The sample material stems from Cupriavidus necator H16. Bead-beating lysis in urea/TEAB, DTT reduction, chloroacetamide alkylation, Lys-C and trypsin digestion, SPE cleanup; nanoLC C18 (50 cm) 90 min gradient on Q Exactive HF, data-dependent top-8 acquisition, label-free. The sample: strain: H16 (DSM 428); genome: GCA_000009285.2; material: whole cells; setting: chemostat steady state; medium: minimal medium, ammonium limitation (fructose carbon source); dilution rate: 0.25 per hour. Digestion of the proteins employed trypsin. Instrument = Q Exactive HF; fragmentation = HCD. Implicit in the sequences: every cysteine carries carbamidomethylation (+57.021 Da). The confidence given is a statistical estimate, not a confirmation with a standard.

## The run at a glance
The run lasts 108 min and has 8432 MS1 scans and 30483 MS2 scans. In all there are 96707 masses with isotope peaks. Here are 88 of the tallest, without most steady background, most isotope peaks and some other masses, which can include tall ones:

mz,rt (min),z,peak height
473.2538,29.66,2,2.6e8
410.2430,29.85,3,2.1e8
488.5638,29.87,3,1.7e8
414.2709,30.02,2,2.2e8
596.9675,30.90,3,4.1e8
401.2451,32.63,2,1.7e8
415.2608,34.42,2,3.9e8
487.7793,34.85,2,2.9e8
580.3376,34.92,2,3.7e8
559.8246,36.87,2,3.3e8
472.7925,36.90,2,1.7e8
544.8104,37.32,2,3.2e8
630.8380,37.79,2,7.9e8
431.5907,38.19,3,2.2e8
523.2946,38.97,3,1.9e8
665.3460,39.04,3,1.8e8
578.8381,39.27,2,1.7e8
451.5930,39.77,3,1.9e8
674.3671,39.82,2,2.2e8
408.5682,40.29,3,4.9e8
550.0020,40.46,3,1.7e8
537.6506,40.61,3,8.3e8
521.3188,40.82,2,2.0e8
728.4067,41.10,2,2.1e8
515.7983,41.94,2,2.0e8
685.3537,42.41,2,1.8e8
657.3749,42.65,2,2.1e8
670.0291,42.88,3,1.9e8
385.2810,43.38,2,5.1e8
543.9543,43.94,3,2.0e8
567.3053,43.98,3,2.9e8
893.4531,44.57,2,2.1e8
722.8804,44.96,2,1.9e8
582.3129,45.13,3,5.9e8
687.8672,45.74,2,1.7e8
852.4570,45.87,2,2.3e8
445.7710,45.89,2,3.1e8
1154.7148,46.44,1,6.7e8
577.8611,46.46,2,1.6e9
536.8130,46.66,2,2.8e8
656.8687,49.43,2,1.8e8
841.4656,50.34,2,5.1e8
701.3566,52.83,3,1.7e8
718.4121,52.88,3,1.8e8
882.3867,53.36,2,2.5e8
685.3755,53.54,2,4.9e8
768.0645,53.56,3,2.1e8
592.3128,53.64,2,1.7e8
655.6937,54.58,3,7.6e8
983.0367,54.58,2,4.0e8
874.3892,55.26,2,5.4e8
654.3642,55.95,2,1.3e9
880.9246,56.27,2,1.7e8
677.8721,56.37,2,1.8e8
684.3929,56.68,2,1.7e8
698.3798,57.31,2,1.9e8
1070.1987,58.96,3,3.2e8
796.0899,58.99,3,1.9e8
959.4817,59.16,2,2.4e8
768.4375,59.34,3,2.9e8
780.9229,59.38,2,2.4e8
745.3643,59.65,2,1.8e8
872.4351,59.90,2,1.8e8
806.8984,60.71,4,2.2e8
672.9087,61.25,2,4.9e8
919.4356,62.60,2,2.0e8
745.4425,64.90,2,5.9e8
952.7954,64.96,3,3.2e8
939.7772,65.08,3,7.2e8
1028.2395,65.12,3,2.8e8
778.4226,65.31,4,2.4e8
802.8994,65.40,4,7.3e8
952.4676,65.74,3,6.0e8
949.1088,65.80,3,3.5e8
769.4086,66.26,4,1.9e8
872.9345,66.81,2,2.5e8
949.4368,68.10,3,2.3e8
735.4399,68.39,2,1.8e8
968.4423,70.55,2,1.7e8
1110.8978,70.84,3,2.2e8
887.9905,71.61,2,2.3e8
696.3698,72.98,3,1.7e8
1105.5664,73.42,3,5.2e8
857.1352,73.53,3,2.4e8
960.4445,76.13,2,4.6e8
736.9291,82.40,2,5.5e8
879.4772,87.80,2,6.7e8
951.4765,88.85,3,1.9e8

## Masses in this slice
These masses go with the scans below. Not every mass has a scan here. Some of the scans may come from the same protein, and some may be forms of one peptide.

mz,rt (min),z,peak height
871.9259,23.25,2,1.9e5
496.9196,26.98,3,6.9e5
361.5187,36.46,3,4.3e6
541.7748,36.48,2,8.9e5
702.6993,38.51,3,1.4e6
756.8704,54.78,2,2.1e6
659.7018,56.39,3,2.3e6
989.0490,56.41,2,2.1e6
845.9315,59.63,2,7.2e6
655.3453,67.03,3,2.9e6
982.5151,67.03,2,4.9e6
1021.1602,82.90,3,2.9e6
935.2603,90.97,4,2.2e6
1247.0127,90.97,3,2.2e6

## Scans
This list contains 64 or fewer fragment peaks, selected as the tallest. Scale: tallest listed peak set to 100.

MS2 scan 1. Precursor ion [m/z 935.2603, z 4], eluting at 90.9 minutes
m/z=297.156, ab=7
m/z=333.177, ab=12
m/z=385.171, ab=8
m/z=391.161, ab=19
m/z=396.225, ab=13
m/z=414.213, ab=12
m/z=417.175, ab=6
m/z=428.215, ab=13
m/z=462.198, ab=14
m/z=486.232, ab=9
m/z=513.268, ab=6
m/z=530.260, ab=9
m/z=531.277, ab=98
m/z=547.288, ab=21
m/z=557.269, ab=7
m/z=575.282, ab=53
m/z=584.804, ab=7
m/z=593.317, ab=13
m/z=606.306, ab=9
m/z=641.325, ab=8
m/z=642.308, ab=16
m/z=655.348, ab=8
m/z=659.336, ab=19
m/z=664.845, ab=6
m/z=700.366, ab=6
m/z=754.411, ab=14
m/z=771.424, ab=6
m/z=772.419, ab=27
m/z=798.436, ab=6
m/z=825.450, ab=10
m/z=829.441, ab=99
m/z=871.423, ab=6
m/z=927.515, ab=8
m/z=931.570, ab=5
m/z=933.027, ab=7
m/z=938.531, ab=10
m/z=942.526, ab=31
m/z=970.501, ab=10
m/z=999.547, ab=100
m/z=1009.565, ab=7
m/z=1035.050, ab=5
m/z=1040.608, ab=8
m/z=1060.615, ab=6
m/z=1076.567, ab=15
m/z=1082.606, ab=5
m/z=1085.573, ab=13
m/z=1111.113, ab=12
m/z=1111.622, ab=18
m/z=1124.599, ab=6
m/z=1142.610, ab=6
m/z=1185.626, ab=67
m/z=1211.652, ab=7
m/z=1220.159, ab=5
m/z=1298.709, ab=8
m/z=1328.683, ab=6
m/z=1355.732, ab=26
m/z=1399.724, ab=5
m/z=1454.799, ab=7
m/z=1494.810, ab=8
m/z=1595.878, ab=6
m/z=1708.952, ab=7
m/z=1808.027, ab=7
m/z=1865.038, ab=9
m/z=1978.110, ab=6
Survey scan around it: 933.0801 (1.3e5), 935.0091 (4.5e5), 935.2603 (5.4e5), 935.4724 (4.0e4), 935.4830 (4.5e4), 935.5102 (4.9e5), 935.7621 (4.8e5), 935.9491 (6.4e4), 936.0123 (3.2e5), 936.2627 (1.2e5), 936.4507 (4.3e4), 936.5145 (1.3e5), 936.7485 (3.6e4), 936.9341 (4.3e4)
Proposed sequence: FAGDALPAGAVSTAVALADKLETLVGIWGIGLQPTGEK isolated at M+1
Confidence: 99%
Not ruled out: none
Peak annotations: 297.156 int. PAGA; 333.177 y(3); 385.171 int. PTGE; 391.161 b(4); 396.225 int. GLQP; 414.213 int. GIWG; 462.198 b(5); 513.268 y(5)-H2O; 531.277 y(5); 547.288 a(6); 557.269 b(6)-H2O; 575.282 b(6); 584.804 y(11)-NH3 2+; 593.317 y(11) 2+; 641.325 y(6)-H2O; 642.308 y(6)-NH3; 659.336 y(6); 754.411 y(7)-H2O; 772.419 y(7); 829.441 y(8); 871.423 b(10); 942.526 y(9); 970.501 b(11); 999.547 y(10); 1035.050 b(22) 2+; 1076.567 b(23)-H2O 2+; 1085.573 b(23) 2+; 1185.626 y(11); 1211.652 b(26)-NH3 2+; 1220.159 b(26) 2+; 1298.709 y(12); 1328.683 b(15); 1355.732 y(13); 1399.724 b(16); 1454.799 y(14)

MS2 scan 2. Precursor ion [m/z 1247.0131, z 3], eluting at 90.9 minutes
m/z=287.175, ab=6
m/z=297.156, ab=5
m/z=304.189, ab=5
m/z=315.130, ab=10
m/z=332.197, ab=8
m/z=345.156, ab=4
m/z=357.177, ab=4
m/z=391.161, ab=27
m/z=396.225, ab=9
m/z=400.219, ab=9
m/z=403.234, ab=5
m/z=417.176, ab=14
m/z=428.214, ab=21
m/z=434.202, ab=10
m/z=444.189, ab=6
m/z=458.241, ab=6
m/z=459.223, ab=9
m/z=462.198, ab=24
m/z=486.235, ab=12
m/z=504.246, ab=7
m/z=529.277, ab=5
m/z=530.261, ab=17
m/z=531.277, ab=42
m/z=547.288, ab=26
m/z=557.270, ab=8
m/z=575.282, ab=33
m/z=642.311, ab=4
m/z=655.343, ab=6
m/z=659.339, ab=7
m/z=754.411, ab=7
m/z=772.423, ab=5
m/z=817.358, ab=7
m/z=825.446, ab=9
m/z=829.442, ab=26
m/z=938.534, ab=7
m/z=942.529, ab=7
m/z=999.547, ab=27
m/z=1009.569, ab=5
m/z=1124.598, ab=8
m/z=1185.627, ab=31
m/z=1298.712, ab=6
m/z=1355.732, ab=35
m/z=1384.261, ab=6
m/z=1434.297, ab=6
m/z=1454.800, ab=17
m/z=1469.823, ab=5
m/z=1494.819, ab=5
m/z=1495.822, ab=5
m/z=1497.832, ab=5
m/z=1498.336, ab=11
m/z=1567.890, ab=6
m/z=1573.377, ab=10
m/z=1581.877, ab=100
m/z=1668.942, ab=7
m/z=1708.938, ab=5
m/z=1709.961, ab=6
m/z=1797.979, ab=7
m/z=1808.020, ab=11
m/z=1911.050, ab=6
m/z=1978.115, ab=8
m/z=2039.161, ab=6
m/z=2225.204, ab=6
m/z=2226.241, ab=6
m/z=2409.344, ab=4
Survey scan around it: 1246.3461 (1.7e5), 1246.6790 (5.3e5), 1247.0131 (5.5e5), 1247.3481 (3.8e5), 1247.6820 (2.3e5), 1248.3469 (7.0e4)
Proposed sequence: FAGDALPAGAVSTAVALADKLETLVGIWGIGLQPTGEK isolated at M+2
Confidence: 99%
Not ruled out: none
Peak annotations: 297.156 int. PAGA; 315.130 int. AGDA; 357.177 int. GDAL; 391.161 b(4); 396.225 int. GLQP; 434.202 a(5); 444.189 b(5)-H2O; 462.198 b(5); 531.277 y(5); 547.288 a(6); 557.270 b(6)-H2O; 575.282 b(6); 642.311 y(6)-NH3; 659.339 y(6); 754.411 y(7)-H2O; 772.423 y(7); 829.442 y(8); 942.529 y(9); 999.547 y(10); 1185.627 y(11); 1298.712 y(12); 1355.732 y(13); 1384.261 y(27) 2+; 1454.800 y(14); 1497.832 y(30) 2+; 1498.336 y(30) 2+ M+1; 1567.890 y(15); 1581.877 y(32) 2+; 1668.942 y(16); 1797.979 y(17); 1911.050 y(18); 2039.161 y(19); 2225.204 y(21); 2409.344 y(23)

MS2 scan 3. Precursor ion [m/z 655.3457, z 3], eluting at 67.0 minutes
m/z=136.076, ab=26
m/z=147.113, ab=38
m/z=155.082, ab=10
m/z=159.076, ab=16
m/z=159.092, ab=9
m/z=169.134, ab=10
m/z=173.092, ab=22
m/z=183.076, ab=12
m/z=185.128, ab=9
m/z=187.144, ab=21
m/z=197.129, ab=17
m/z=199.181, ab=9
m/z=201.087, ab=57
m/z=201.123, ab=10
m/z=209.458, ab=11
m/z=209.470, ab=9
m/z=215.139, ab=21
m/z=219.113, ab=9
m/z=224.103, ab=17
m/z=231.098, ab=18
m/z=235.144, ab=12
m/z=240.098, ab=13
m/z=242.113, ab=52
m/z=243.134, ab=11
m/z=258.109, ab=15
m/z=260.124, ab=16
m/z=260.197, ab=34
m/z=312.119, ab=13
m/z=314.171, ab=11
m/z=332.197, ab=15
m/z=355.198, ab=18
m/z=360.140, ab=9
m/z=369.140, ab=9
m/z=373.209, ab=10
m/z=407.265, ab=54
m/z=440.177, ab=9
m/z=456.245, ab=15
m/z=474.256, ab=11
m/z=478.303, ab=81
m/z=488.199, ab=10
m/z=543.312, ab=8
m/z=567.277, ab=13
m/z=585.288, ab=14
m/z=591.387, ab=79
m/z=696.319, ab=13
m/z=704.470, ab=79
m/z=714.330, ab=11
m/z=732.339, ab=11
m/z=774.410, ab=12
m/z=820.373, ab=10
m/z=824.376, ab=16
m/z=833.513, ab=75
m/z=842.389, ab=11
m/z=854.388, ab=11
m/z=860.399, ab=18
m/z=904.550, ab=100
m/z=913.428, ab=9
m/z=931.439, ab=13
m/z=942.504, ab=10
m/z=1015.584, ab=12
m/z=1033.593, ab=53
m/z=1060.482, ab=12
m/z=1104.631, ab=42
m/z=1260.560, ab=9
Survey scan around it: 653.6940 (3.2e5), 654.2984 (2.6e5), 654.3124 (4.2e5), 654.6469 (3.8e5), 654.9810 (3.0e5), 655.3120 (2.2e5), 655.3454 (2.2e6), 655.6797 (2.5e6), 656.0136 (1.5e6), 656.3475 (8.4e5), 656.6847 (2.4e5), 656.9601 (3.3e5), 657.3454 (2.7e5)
Proposed sequence: ASTLTEEQAEAELLAFLK
Confidence: 99%
Not ruled out: none
Peak annotations: 147.113 y(1); 159.076 b(2); 173.092 int. AE-CO; 183.076 int. AE-H2O; 185.128 int. LA; 187.144 int. TL-CO; 197.129 int. TL-H2O; 201.087 int. AE; 215.139 int. TL; 219.113 int. AF; 231.098 int. TE; 240.098 int. EQ-H2O; 242.113 b(3)-H2O; 243.134 int. EL; 258.109 int. EQ; 260.124 b(3); 260.197 y(2); 314.171 int. AEL; 332.197 int. LAF; 355.198 b(4)-H2O; 360.140 int. TEE; 373.209 b(4); 407.265 y(3); 456.245 b(5)-H2O; 474.256 b(5); 478.303 y(4); 488.199 int. TEEQ; 585.288 b(6)-H2O; 591.387 y(5); 704.470 y(6); 714.330 b(7)-H2O; 732.339 b(7); 833.513 y(7); 842.389 b(8)-H2O; 860.399 b(8); 904.550 y(8); 913.428 b(9)-H2O; 931.439 b(9); 1015.584 y(9)-H2O; 1033.593 y(9); 1060.482 b(10); 1104.631 y(10); 1260.560 b(12)

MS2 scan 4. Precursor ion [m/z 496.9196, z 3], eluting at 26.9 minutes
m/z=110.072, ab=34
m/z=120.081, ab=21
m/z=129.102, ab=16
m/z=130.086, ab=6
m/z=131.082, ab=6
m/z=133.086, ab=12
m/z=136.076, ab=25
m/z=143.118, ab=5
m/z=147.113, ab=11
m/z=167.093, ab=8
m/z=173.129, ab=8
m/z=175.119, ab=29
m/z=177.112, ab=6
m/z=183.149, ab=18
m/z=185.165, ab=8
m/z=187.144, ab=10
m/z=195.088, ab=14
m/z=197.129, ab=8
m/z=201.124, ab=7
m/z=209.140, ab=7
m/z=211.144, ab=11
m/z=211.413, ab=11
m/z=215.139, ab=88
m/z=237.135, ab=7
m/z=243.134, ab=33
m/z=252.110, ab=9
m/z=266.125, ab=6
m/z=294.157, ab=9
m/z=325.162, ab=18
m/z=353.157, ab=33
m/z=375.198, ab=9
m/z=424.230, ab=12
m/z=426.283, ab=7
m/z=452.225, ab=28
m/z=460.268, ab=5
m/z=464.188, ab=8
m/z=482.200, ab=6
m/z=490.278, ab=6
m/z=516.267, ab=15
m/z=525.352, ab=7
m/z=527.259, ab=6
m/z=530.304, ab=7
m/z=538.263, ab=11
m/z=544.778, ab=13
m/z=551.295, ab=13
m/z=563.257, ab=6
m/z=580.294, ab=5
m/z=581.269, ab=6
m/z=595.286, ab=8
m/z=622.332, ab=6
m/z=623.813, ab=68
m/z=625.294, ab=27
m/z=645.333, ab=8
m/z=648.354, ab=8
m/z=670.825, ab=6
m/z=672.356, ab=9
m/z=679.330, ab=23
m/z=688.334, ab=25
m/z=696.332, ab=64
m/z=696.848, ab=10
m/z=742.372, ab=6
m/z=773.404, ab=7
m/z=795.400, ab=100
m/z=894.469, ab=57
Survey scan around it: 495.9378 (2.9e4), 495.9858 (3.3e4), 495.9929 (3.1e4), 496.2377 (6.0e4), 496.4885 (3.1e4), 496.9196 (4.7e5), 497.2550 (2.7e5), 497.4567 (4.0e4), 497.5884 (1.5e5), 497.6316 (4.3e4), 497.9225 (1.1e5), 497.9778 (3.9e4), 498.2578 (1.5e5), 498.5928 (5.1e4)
Proposed sequence: LESAGHVVASYAER
Confidence: 99%
Not ruled out: none
Peak annotations: 110.072 H immonium; 136.076 Y immonium; 167.093 int. GH-CO; 175.119 y(1); 195.088 int. GH; 209.140 int. HV-CO; 215.139 a(2); 237.135 int. HV; 243.134 b(2); 266.125 int. AGH; 294.157 int. GHV; 353.157 int. SAGH; 375.198 y(3); 516.267 y(9) 2+; 538.263 y(4); 544.778 y(10) 2+; 580.294 y(11) 2+; 595.286 b(6); 623.813 y(12) 2+; 625.294 y(5); 679.330 y(13)-H2O 2+; 688.334 y(13) 2+; 696.332 y(6); 795.400 y(7); 894.469 y(8)

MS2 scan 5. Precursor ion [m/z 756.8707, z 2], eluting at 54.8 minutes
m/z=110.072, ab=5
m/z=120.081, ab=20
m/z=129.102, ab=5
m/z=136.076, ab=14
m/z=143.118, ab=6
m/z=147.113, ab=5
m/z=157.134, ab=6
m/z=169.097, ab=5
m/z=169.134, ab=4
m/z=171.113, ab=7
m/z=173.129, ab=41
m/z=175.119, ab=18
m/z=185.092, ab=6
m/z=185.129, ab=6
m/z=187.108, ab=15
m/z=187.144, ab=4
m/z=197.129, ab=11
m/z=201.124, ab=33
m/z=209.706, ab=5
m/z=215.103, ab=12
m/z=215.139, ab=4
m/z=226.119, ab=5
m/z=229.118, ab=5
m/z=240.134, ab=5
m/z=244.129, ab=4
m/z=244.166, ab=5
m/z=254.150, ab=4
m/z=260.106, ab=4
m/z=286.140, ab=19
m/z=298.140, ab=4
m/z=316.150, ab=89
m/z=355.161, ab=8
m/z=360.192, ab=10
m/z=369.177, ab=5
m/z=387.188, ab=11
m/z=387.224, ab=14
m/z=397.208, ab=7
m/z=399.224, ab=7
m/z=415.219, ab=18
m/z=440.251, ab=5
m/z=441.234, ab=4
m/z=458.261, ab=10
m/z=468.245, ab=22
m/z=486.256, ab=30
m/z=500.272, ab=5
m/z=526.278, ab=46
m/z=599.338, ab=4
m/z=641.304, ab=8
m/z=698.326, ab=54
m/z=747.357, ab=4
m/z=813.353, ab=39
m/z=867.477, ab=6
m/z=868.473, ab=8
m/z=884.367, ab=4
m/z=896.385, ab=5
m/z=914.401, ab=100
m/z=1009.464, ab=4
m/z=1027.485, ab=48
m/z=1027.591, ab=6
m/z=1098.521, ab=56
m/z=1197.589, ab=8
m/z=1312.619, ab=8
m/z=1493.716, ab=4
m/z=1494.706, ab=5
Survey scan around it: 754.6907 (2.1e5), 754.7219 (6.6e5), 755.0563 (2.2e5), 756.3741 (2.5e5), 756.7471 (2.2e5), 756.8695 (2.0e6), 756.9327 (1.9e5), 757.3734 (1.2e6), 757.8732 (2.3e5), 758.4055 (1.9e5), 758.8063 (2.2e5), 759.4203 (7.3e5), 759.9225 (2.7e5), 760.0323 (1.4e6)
Proposed sequence: SLDVAITN[Deamidated]GN[Deamidated]GFFR
Confidence: 99%
Not ruled out: none
Peak annotations: 120.081 F immonium; 143.118 int. VA-CO; 157.134 int. AI-CO; 171.113 int. VA; 173.129 a(2); 175.119 y(1); 185.129 int. AI; 187.108 int. DV-CO; 187.144 int. IT-CO; 197.129 int. IT-H2O; 201.124 b(2); 215.103 int. DV; 215.139 int. IT; 229.118 int. LD; 286.140 int. DVA; 298.140 b(3)-H2O; 316.150 b(3); 387.188 int. ITN[Deamidated]G; 387.224 a(4); 397.208 b(4)-H2O; 399.224 int. LDVA; 415.219 b(4); 458.261 a(5); 468.245 b(5)-H2O; 486.256 b(5); 526.278 y(4); 599.338 b(6); 641.304 y(5); 698.326 y(6); 813.353 y(7); 896.385 y(8)-H2O; 914.401 y(8); 1027.485 y(9); 1098.521 y(10); 1197.589 y(11); 1312.619 y(12)

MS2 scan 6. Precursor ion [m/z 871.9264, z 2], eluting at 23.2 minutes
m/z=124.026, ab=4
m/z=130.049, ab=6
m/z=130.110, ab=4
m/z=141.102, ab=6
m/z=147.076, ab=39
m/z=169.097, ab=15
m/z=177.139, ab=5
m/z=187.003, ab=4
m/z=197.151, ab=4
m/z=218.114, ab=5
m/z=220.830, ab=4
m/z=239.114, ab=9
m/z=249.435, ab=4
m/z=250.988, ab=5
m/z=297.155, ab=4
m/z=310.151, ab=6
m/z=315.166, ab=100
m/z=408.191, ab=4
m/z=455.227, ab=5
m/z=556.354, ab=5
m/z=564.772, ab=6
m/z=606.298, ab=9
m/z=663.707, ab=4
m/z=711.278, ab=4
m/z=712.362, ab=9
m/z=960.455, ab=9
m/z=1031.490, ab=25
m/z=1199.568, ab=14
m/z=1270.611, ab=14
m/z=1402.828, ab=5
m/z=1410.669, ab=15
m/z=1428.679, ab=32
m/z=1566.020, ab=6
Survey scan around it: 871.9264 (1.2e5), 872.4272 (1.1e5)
Proposed sequence: HTAPGAAPAADAPAAGTPAQ
Confidence: 99%
Not ruled out: none
Peak annotations: 130.049 y(1)-NH3; 141.102 int. AP-CO; 147.076 y(1); 169.097 int. AP; 218.114 y(2); 239.114 b(2); 297.155 y(3)-H2O; 310.151 b(3); 315.166 y(3); 455.227 y(5)-H2O; 564.772 b(13) 2+; 606.298 b(7); 712.362 y(8); 960.455 b(11); 1031.490 b(12); 1270.611 b(15); 1410.669 b(17)-H2O; 1428.679 b(17)

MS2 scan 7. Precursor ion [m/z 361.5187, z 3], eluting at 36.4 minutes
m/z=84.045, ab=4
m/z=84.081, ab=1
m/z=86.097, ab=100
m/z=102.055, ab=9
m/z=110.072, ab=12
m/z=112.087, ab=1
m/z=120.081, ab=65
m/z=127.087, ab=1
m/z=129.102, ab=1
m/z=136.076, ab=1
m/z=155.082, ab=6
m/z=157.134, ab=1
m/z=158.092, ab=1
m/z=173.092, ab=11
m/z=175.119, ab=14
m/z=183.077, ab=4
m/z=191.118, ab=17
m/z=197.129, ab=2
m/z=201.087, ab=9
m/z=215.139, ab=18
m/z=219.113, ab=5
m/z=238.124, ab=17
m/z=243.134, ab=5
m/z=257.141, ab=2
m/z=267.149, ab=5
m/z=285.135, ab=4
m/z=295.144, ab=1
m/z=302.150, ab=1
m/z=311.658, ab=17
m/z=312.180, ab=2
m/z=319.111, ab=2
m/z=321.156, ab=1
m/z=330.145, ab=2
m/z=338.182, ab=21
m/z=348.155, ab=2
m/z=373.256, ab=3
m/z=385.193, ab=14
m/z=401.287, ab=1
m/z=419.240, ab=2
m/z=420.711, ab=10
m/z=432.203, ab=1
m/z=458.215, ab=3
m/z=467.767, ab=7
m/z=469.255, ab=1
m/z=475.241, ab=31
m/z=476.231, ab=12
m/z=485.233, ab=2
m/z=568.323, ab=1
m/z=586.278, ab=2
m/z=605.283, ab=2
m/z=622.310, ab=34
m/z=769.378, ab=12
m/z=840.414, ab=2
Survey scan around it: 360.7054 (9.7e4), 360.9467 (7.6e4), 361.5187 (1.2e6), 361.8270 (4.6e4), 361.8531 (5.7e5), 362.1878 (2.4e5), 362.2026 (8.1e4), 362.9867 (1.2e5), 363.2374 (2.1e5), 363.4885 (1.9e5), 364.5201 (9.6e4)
Proposed sequence: LEAFFHYR
Confidence: 99%
Not ruled out: none
Peak annotations: 84.045 E-H2O immonium; 86.097 L/I immonium; 102.055 E immonium; 110.072 H immonium; 112.087 R-NH3 immonium; 120.081 F immonium; 136.076 Y immonium; 158.092 y(1)-NH3; 173.092 int. EA-CO; 175.119 y(1); 183.077 int. EA-H2O; 191.118 int. AF-CO; 201.087 int. EA; 215.139 a(2); 219.113 int. AF; 238.124 y(3) 2+; 243.134 b(2); 257.141 int. FH-CO; 267.149 int. FF-CO; 285.135 int. FH; 295.144 int. FF; 311.658 y(4) 2+; 321.156 y(2)-NH3; 330.145 int. EAF-H2O; 338.182 y(2); 348.155 int. EAF; 385.193 y(5) 2+; 420.711 y(6) 2+; 432.203 int. FFH; 458.215 y(3)-NH3; 475.241 y(3); 476.231 y(7)-H2O 2+; 485.233 y(7) 2+; 605.283 y(4)-NH3; 622.310 y(4); 769.378 y(5); 840.414 y(6)

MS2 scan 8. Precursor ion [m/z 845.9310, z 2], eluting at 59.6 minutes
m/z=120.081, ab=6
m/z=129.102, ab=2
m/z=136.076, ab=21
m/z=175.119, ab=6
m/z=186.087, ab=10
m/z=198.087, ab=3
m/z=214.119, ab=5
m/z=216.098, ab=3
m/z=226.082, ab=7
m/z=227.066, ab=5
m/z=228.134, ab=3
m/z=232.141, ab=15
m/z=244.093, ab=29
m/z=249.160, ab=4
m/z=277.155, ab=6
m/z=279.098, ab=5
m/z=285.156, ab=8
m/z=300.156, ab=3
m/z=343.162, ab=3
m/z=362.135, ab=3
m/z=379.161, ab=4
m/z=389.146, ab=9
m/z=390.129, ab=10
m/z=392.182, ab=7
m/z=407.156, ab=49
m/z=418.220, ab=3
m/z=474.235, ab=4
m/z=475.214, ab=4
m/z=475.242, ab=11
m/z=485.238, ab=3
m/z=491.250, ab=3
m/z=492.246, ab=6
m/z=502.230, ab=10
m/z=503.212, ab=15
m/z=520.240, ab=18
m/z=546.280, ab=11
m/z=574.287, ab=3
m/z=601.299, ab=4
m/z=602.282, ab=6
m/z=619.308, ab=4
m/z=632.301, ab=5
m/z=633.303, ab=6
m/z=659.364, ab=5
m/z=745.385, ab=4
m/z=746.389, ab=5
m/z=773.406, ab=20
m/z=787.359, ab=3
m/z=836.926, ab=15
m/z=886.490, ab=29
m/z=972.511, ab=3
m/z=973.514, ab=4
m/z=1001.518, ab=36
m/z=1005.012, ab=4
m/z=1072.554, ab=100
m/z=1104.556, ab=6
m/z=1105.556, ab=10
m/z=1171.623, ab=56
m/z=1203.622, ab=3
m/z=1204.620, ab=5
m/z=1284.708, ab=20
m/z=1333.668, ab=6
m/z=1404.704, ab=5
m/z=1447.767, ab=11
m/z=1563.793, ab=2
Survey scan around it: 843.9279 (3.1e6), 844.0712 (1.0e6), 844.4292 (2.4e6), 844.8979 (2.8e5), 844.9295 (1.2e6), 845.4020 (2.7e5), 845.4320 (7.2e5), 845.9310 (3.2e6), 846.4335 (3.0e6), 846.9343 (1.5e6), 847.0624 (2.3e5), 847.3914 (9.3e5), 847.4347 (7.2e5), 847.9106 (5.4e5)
Proposed sequence: QDYLVADINLAGWGR
Confidence: 99%
Not ruled out: none
Peak annotations: 136.076 Y immonium; 175.119 y(1); 216.098 a(2); 226.082 b(2)-H2O; 227.066 b(2)-NH3; 228.134 int. IN; 232.141 y(2); 244.093 b(2); 249.160 int. YL-CO; 277.155 int. YL; 279.098 int. DY; 300.156 int. ADI; 343.162 int. DIN; 379.161 a(3); 389.146 b(3)-H2O; 390.129 b(3)-NH3; 392.182 int. DYL; 407.156 b(3); 418.220 y(3); 475.242 y(4); 491.250 int. DYLV; 492.246 a(4); 502.230 b(4)-H2O; 503.212 b(4)-NH3; 520.240 b(4); 546.280 y(5); 601.299 b(5)-H2O; 602.282 b(5)-NH3; 619.308 b(5); 659.364 y(6); 773.406 y(7); 787.359 b(7)-H2O; 836.926 prec-H2O 2+; 886.490 y(8); 1001.518 y(9); 1072.554 y(10); 1171.623 y(11); 1284.708 y(12); 1447.767 y(13)

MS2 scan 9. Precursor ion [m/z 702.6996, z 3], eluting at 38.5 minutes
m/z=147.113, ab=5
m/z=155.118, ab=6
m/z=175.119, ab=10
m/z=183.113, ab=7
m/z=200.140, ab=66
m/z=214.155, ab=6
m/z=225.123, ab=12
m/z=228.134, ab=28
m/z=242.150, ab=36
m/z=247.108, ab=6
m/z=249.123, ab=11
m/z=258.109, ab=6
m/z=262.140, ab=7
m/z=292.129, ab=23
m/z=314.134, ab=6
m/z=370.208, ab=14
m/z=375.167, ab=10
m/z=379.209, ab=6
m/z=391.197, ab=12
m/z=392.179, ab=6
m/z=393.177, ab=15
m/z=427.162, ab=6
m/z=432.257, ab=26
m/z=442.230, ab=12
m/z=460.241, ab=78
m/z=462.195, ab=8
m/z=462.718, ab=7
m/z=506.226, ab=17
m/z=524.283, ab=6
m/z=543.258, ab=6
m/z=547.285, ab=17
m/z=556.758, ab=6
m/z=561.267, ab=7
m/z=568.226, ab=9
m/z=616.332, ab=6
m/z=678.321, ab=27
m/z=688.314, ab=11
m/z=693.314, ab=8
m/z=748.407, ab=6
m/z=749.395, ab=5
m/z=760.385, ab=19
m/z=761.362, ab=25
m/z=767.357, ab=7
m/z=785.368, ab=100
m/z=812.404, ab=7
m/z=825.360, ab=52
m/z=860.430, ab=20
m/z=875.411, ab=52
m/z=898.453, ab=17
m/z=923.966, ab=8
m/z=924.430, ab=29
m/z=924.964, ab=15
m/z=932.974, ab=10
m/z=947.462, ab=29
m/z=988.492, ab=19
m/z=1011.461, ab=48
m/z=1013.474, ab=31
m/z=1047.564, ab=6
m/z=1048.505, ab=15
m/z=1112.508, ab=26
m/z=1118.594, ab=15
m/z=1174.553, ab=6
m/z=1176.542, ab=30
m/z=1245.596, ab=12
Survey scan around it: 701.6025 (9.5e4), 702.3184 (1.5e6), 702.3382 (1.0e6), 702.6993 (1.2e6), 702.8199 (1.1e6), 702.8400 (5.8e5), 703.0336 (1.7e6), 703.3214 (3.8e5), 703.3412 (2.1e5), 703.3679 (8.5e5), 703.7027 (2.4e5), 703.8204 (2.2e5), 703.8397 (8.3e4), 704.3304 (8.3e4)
Proposed sequence: LQQIAGHIADALN[Deamidated]GSGVPTDK
Confidence: 98%
Not ruled out: none
Peak annotations: 147.113 y(1); 214.155 a(2); 225.123 b(2)-NH3; 242.150 b(2); 258.109 int. ADA; 262.140 y(2); 314.134 int. PTD; 370.208 b(3); 379.209 int. IAGH; 442.230 y(4)-H2O; 460.241 y(4); 524.283 b(10) 2+; 616.332 y(6); 748.407 b(7); 760.385 y(8); 812.404 y(17) 2+; 860.430 y(18)-NH3 2+; 875.411 y(9); 923.966 y(19)-H2O 2+; 932.974 y(19) 2+; 988.492 y(10); 1047.564 b(10); 1118.594 b(11); 1174.553 y(12); 1245.596 y(13)

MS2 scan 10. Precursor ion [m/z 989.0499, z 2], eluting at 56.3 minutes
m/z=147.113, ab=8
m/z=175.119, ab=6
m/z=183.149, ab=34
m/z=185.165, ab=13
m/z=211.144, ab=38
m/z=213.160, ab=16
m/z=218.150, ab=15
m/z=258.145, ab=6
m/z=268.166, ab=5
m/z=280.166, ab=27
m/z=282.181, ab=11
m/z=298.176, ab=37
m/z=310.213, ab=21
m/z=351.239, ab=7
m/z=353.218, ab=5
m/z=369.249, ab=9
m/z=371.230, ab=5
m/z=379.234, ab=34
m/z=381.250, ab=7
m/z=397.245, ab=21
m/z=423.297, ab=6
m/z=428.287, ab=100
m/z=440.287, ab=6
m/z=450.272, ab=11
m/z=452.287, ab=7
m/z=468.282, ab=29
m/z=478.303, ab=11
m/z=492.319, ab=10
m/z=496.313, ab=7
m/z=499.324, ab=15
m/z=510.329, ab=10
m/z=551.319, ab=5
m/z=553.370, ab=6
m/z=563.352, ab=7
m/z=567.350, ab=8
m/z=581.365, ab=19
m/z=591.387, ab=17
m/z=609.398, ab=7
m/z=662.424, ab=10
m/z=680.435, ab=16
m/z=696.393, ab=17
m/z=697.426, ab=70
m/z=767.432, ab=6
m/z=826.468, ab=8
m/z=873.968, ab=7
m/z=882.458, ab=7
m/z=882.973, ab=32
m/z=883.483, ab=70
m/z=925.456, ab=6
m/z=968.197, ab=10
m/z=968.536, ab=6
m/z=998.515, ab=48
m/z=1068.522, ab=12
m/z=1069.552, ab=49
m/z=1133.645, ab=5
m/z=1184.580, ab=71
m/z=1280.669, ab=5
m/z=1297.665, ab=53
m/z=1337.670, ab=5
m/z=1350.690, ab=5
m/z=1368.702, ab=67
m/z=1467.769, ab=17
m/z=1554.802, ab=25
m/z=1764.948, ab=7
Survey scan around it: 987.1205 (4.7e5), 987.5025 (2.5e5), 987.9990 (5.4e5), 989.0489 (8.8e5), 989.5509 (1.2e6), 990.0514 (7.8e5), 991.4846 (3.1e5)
Proposed sequence: VLPLSVALDAN[Deamidated]GEPTAPLAK
Confidence: 99%
Not ruled out: none
Peak annotations: 147.113 y(1); 183.149 int. LP-CO; 185.165 a(2); 211.144 int. LP; 213.160 b(2); 218.150 y(2); 258.145 int. SVA; 280.166 int. PLS-H2O; 282.181 int. APL; 298.176 int. PLS; 310.213 b(3); 353.218 int. APLA; 371.230 int. LSVA; 397.245 int. PLSV; 423.297 b(4); 428.287 y(4); 468.282 int. PLSVA; 492.319 b(5)-H2O; 499.324 y(5); 510.329 b(5); 551.319 int. PTAPLA; 581.365 int. PLSVAL; 591.387 b(6)-H2O; 609.398 b(6); 662.424 b(7)-H2O; 680.435 b(7); 697.426 y(7); 826.468 y(8); 873.968 y(18)-H2O 2+; 882.973 y(18) 2+; 883.483 y(9); 998.515 y(10); 1069.552 y(11); 1184.580 y(12); 1280.669 b(13); 1297.665 y(13); 1350.690 y(14)-H2O; 1368.702 y(14); 1467.769 y(15); 1554.802 y(16); 1764.948 y(18)

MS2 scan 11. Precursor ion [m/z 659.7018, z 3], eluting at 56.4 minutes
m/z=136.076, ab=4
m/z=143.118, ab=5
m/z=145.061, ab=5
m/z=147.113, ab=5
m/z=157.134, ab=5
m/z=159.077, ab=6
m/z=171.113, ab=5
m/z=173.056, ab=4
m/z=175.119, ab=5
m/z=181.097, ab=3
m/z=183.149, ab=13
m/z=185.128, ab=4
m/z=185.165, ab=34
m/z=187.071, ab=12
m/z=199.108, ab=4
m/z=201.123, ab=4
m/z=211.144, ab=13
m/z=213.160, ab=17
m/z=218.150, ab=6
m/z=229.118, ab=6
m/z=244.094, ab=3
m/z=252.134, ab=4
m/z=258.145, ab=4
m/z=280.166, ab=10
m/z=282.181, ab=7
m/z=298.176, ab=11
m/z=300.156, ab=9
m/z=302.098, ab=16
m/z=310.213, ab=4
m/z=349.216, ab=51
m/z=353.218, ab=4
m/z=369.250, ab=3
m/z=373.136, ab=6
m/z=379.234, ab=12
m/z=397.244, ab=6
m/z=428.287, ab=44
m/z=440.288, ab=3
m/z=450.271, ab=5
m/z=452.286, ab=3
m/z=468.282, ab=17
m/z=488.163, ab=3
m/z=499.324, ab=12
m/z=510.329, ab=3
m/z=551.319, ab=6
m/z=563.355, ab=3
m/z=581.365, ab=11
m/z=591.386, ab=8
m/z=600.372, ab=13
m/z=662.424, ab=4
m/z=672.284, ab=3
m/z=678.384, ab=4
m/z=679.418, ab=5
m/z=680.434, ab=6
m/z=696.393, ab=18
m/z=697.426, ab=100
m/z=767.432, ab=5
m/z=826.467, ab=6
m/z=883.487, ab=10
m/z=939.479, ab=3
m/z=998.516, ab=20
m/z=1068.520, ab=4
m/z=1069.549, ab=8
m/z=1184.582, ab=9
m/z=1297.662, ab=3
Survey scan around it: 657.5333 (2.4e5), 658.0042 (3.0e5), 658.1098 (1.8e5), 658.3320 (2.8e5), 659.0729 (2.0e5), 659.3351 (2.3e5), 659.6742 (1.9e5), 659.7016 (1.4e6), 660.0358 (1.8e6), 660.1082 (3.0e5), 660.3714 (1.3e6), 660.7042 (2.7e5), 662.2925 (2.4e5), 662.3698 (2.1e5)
The same neutral mass as scan 10, at another charge and at about the same time. Shared peaks include scan 10's y(5), y(7), y(8), y(9), y(10), y(11), y(12) and y(13).
Proposed sequence: VLPLSVALDAN[Deamidated]GEPTAPLAK
Confidence: 98%
Not ruled out: none
Peak annotations: 143.118 int. VA-CO; 145.061 int. N[Deamidated]G-CO; 147.113 y(1); 157.134 int. AL-CO; 159.077 int. DA-CO; 171.113 int. VA; 173.056 int. N[Deamidated]G; 181.097 int. PT-H2O; 183.149 int. LP-CO; 185.128 int. AL; 185.165 a(2); 187.071 int. DA; 199.108 int. PT; 201.123 y(2)-NH3; 211.144 int. LP; 213.160 b(2); 218.150 y(2); 229.118 int. LD; 244.094 int. AN[Deamidated]G; 258.145 int. SVA; 280.166 int. PLS-H2O; 282.181 int. APL; 298.176 int. PLS; 300.156 int. ALD; 302.098 int. DAN[Deamidated]; 310.213 b(3); 349.216 y(7) 2+; 353.218 int. APLA; 373.136 int. AN[Deamidated]GE; 397.244 int. PLSV; 428.287 y(4); 468.282 int. PLSVA; 499.324 y(5); 510.329 b(5); 551.319 int. PTAPLA; 581.365 int. PLSVAL; 591.386 b(6)-H2O; 600.372 y(6); 662.424 b(7)-H2O; 679.418 y(7)-H2O; 680.434 b(7); 697.426 y(7); 826.467 y(8); 883.487 y(9); 998.516 y(10); 1069.549 y(11); 1184.582 y(12); 1297.662 y(13)

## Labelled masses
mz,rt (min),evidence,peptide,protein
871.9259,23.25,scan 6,HTAPGAAPAADAPAAGTPAQ,orn
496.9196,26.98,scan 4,LESAGHVVASYAER,glyS
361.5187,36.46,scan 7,LEAFFHYR,orn
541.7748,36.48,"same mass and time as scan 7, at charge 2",LEAFFHYR,orn
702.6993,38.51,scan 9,LQQIAGHIADALN[Deamidated]GSGVPTDK,glyS
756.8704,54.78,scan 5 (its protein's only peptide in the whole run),SLDVAITN[Deamidated]GN[Deamidated]GFFR,flgE (rests on one peptide)
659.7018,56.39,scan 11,VLPLSVALDAN[Deamidated]GEPTAPLAK,glyS
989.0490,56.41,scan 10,VLPLSVALDAN[Deamidated]GEPTAPLAK,glyS
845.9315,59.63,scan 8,QDYLVADINLAGWGR,ahcY
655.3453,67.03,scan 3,ASTLTEEQAEAELLAFLK,orn
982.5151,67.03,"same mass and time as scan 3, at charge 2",ASTLTEEQAEAELLAFLK,orn
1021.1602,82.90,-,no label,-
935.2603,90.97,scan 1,FAGDALPAGAVSTAVALADKLETLVGIWGIGLQPTGEK isolated at M+1,glyS
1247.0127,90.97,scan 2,FAGDALPAGAVSTAVALADKLETLVGIWGIGLQPTGEK isolated at M+2,glyS

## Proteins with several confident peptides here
- Scans 1, 2, 4, 9, 10 and 11: 4 peptides of Glycine--tRNA ligase beta subunit (glyS, Q0KEA0). These scans cover residues 79-98, 224-237, 381-401 and 456-493 of its 707 residues.
- Scans 3, 6 and 7: 3 peptides of Oligoribonuclease (orn, Q0K883). These scans cover residues 85-102, 131-138 and 189-208 of its 208 residues.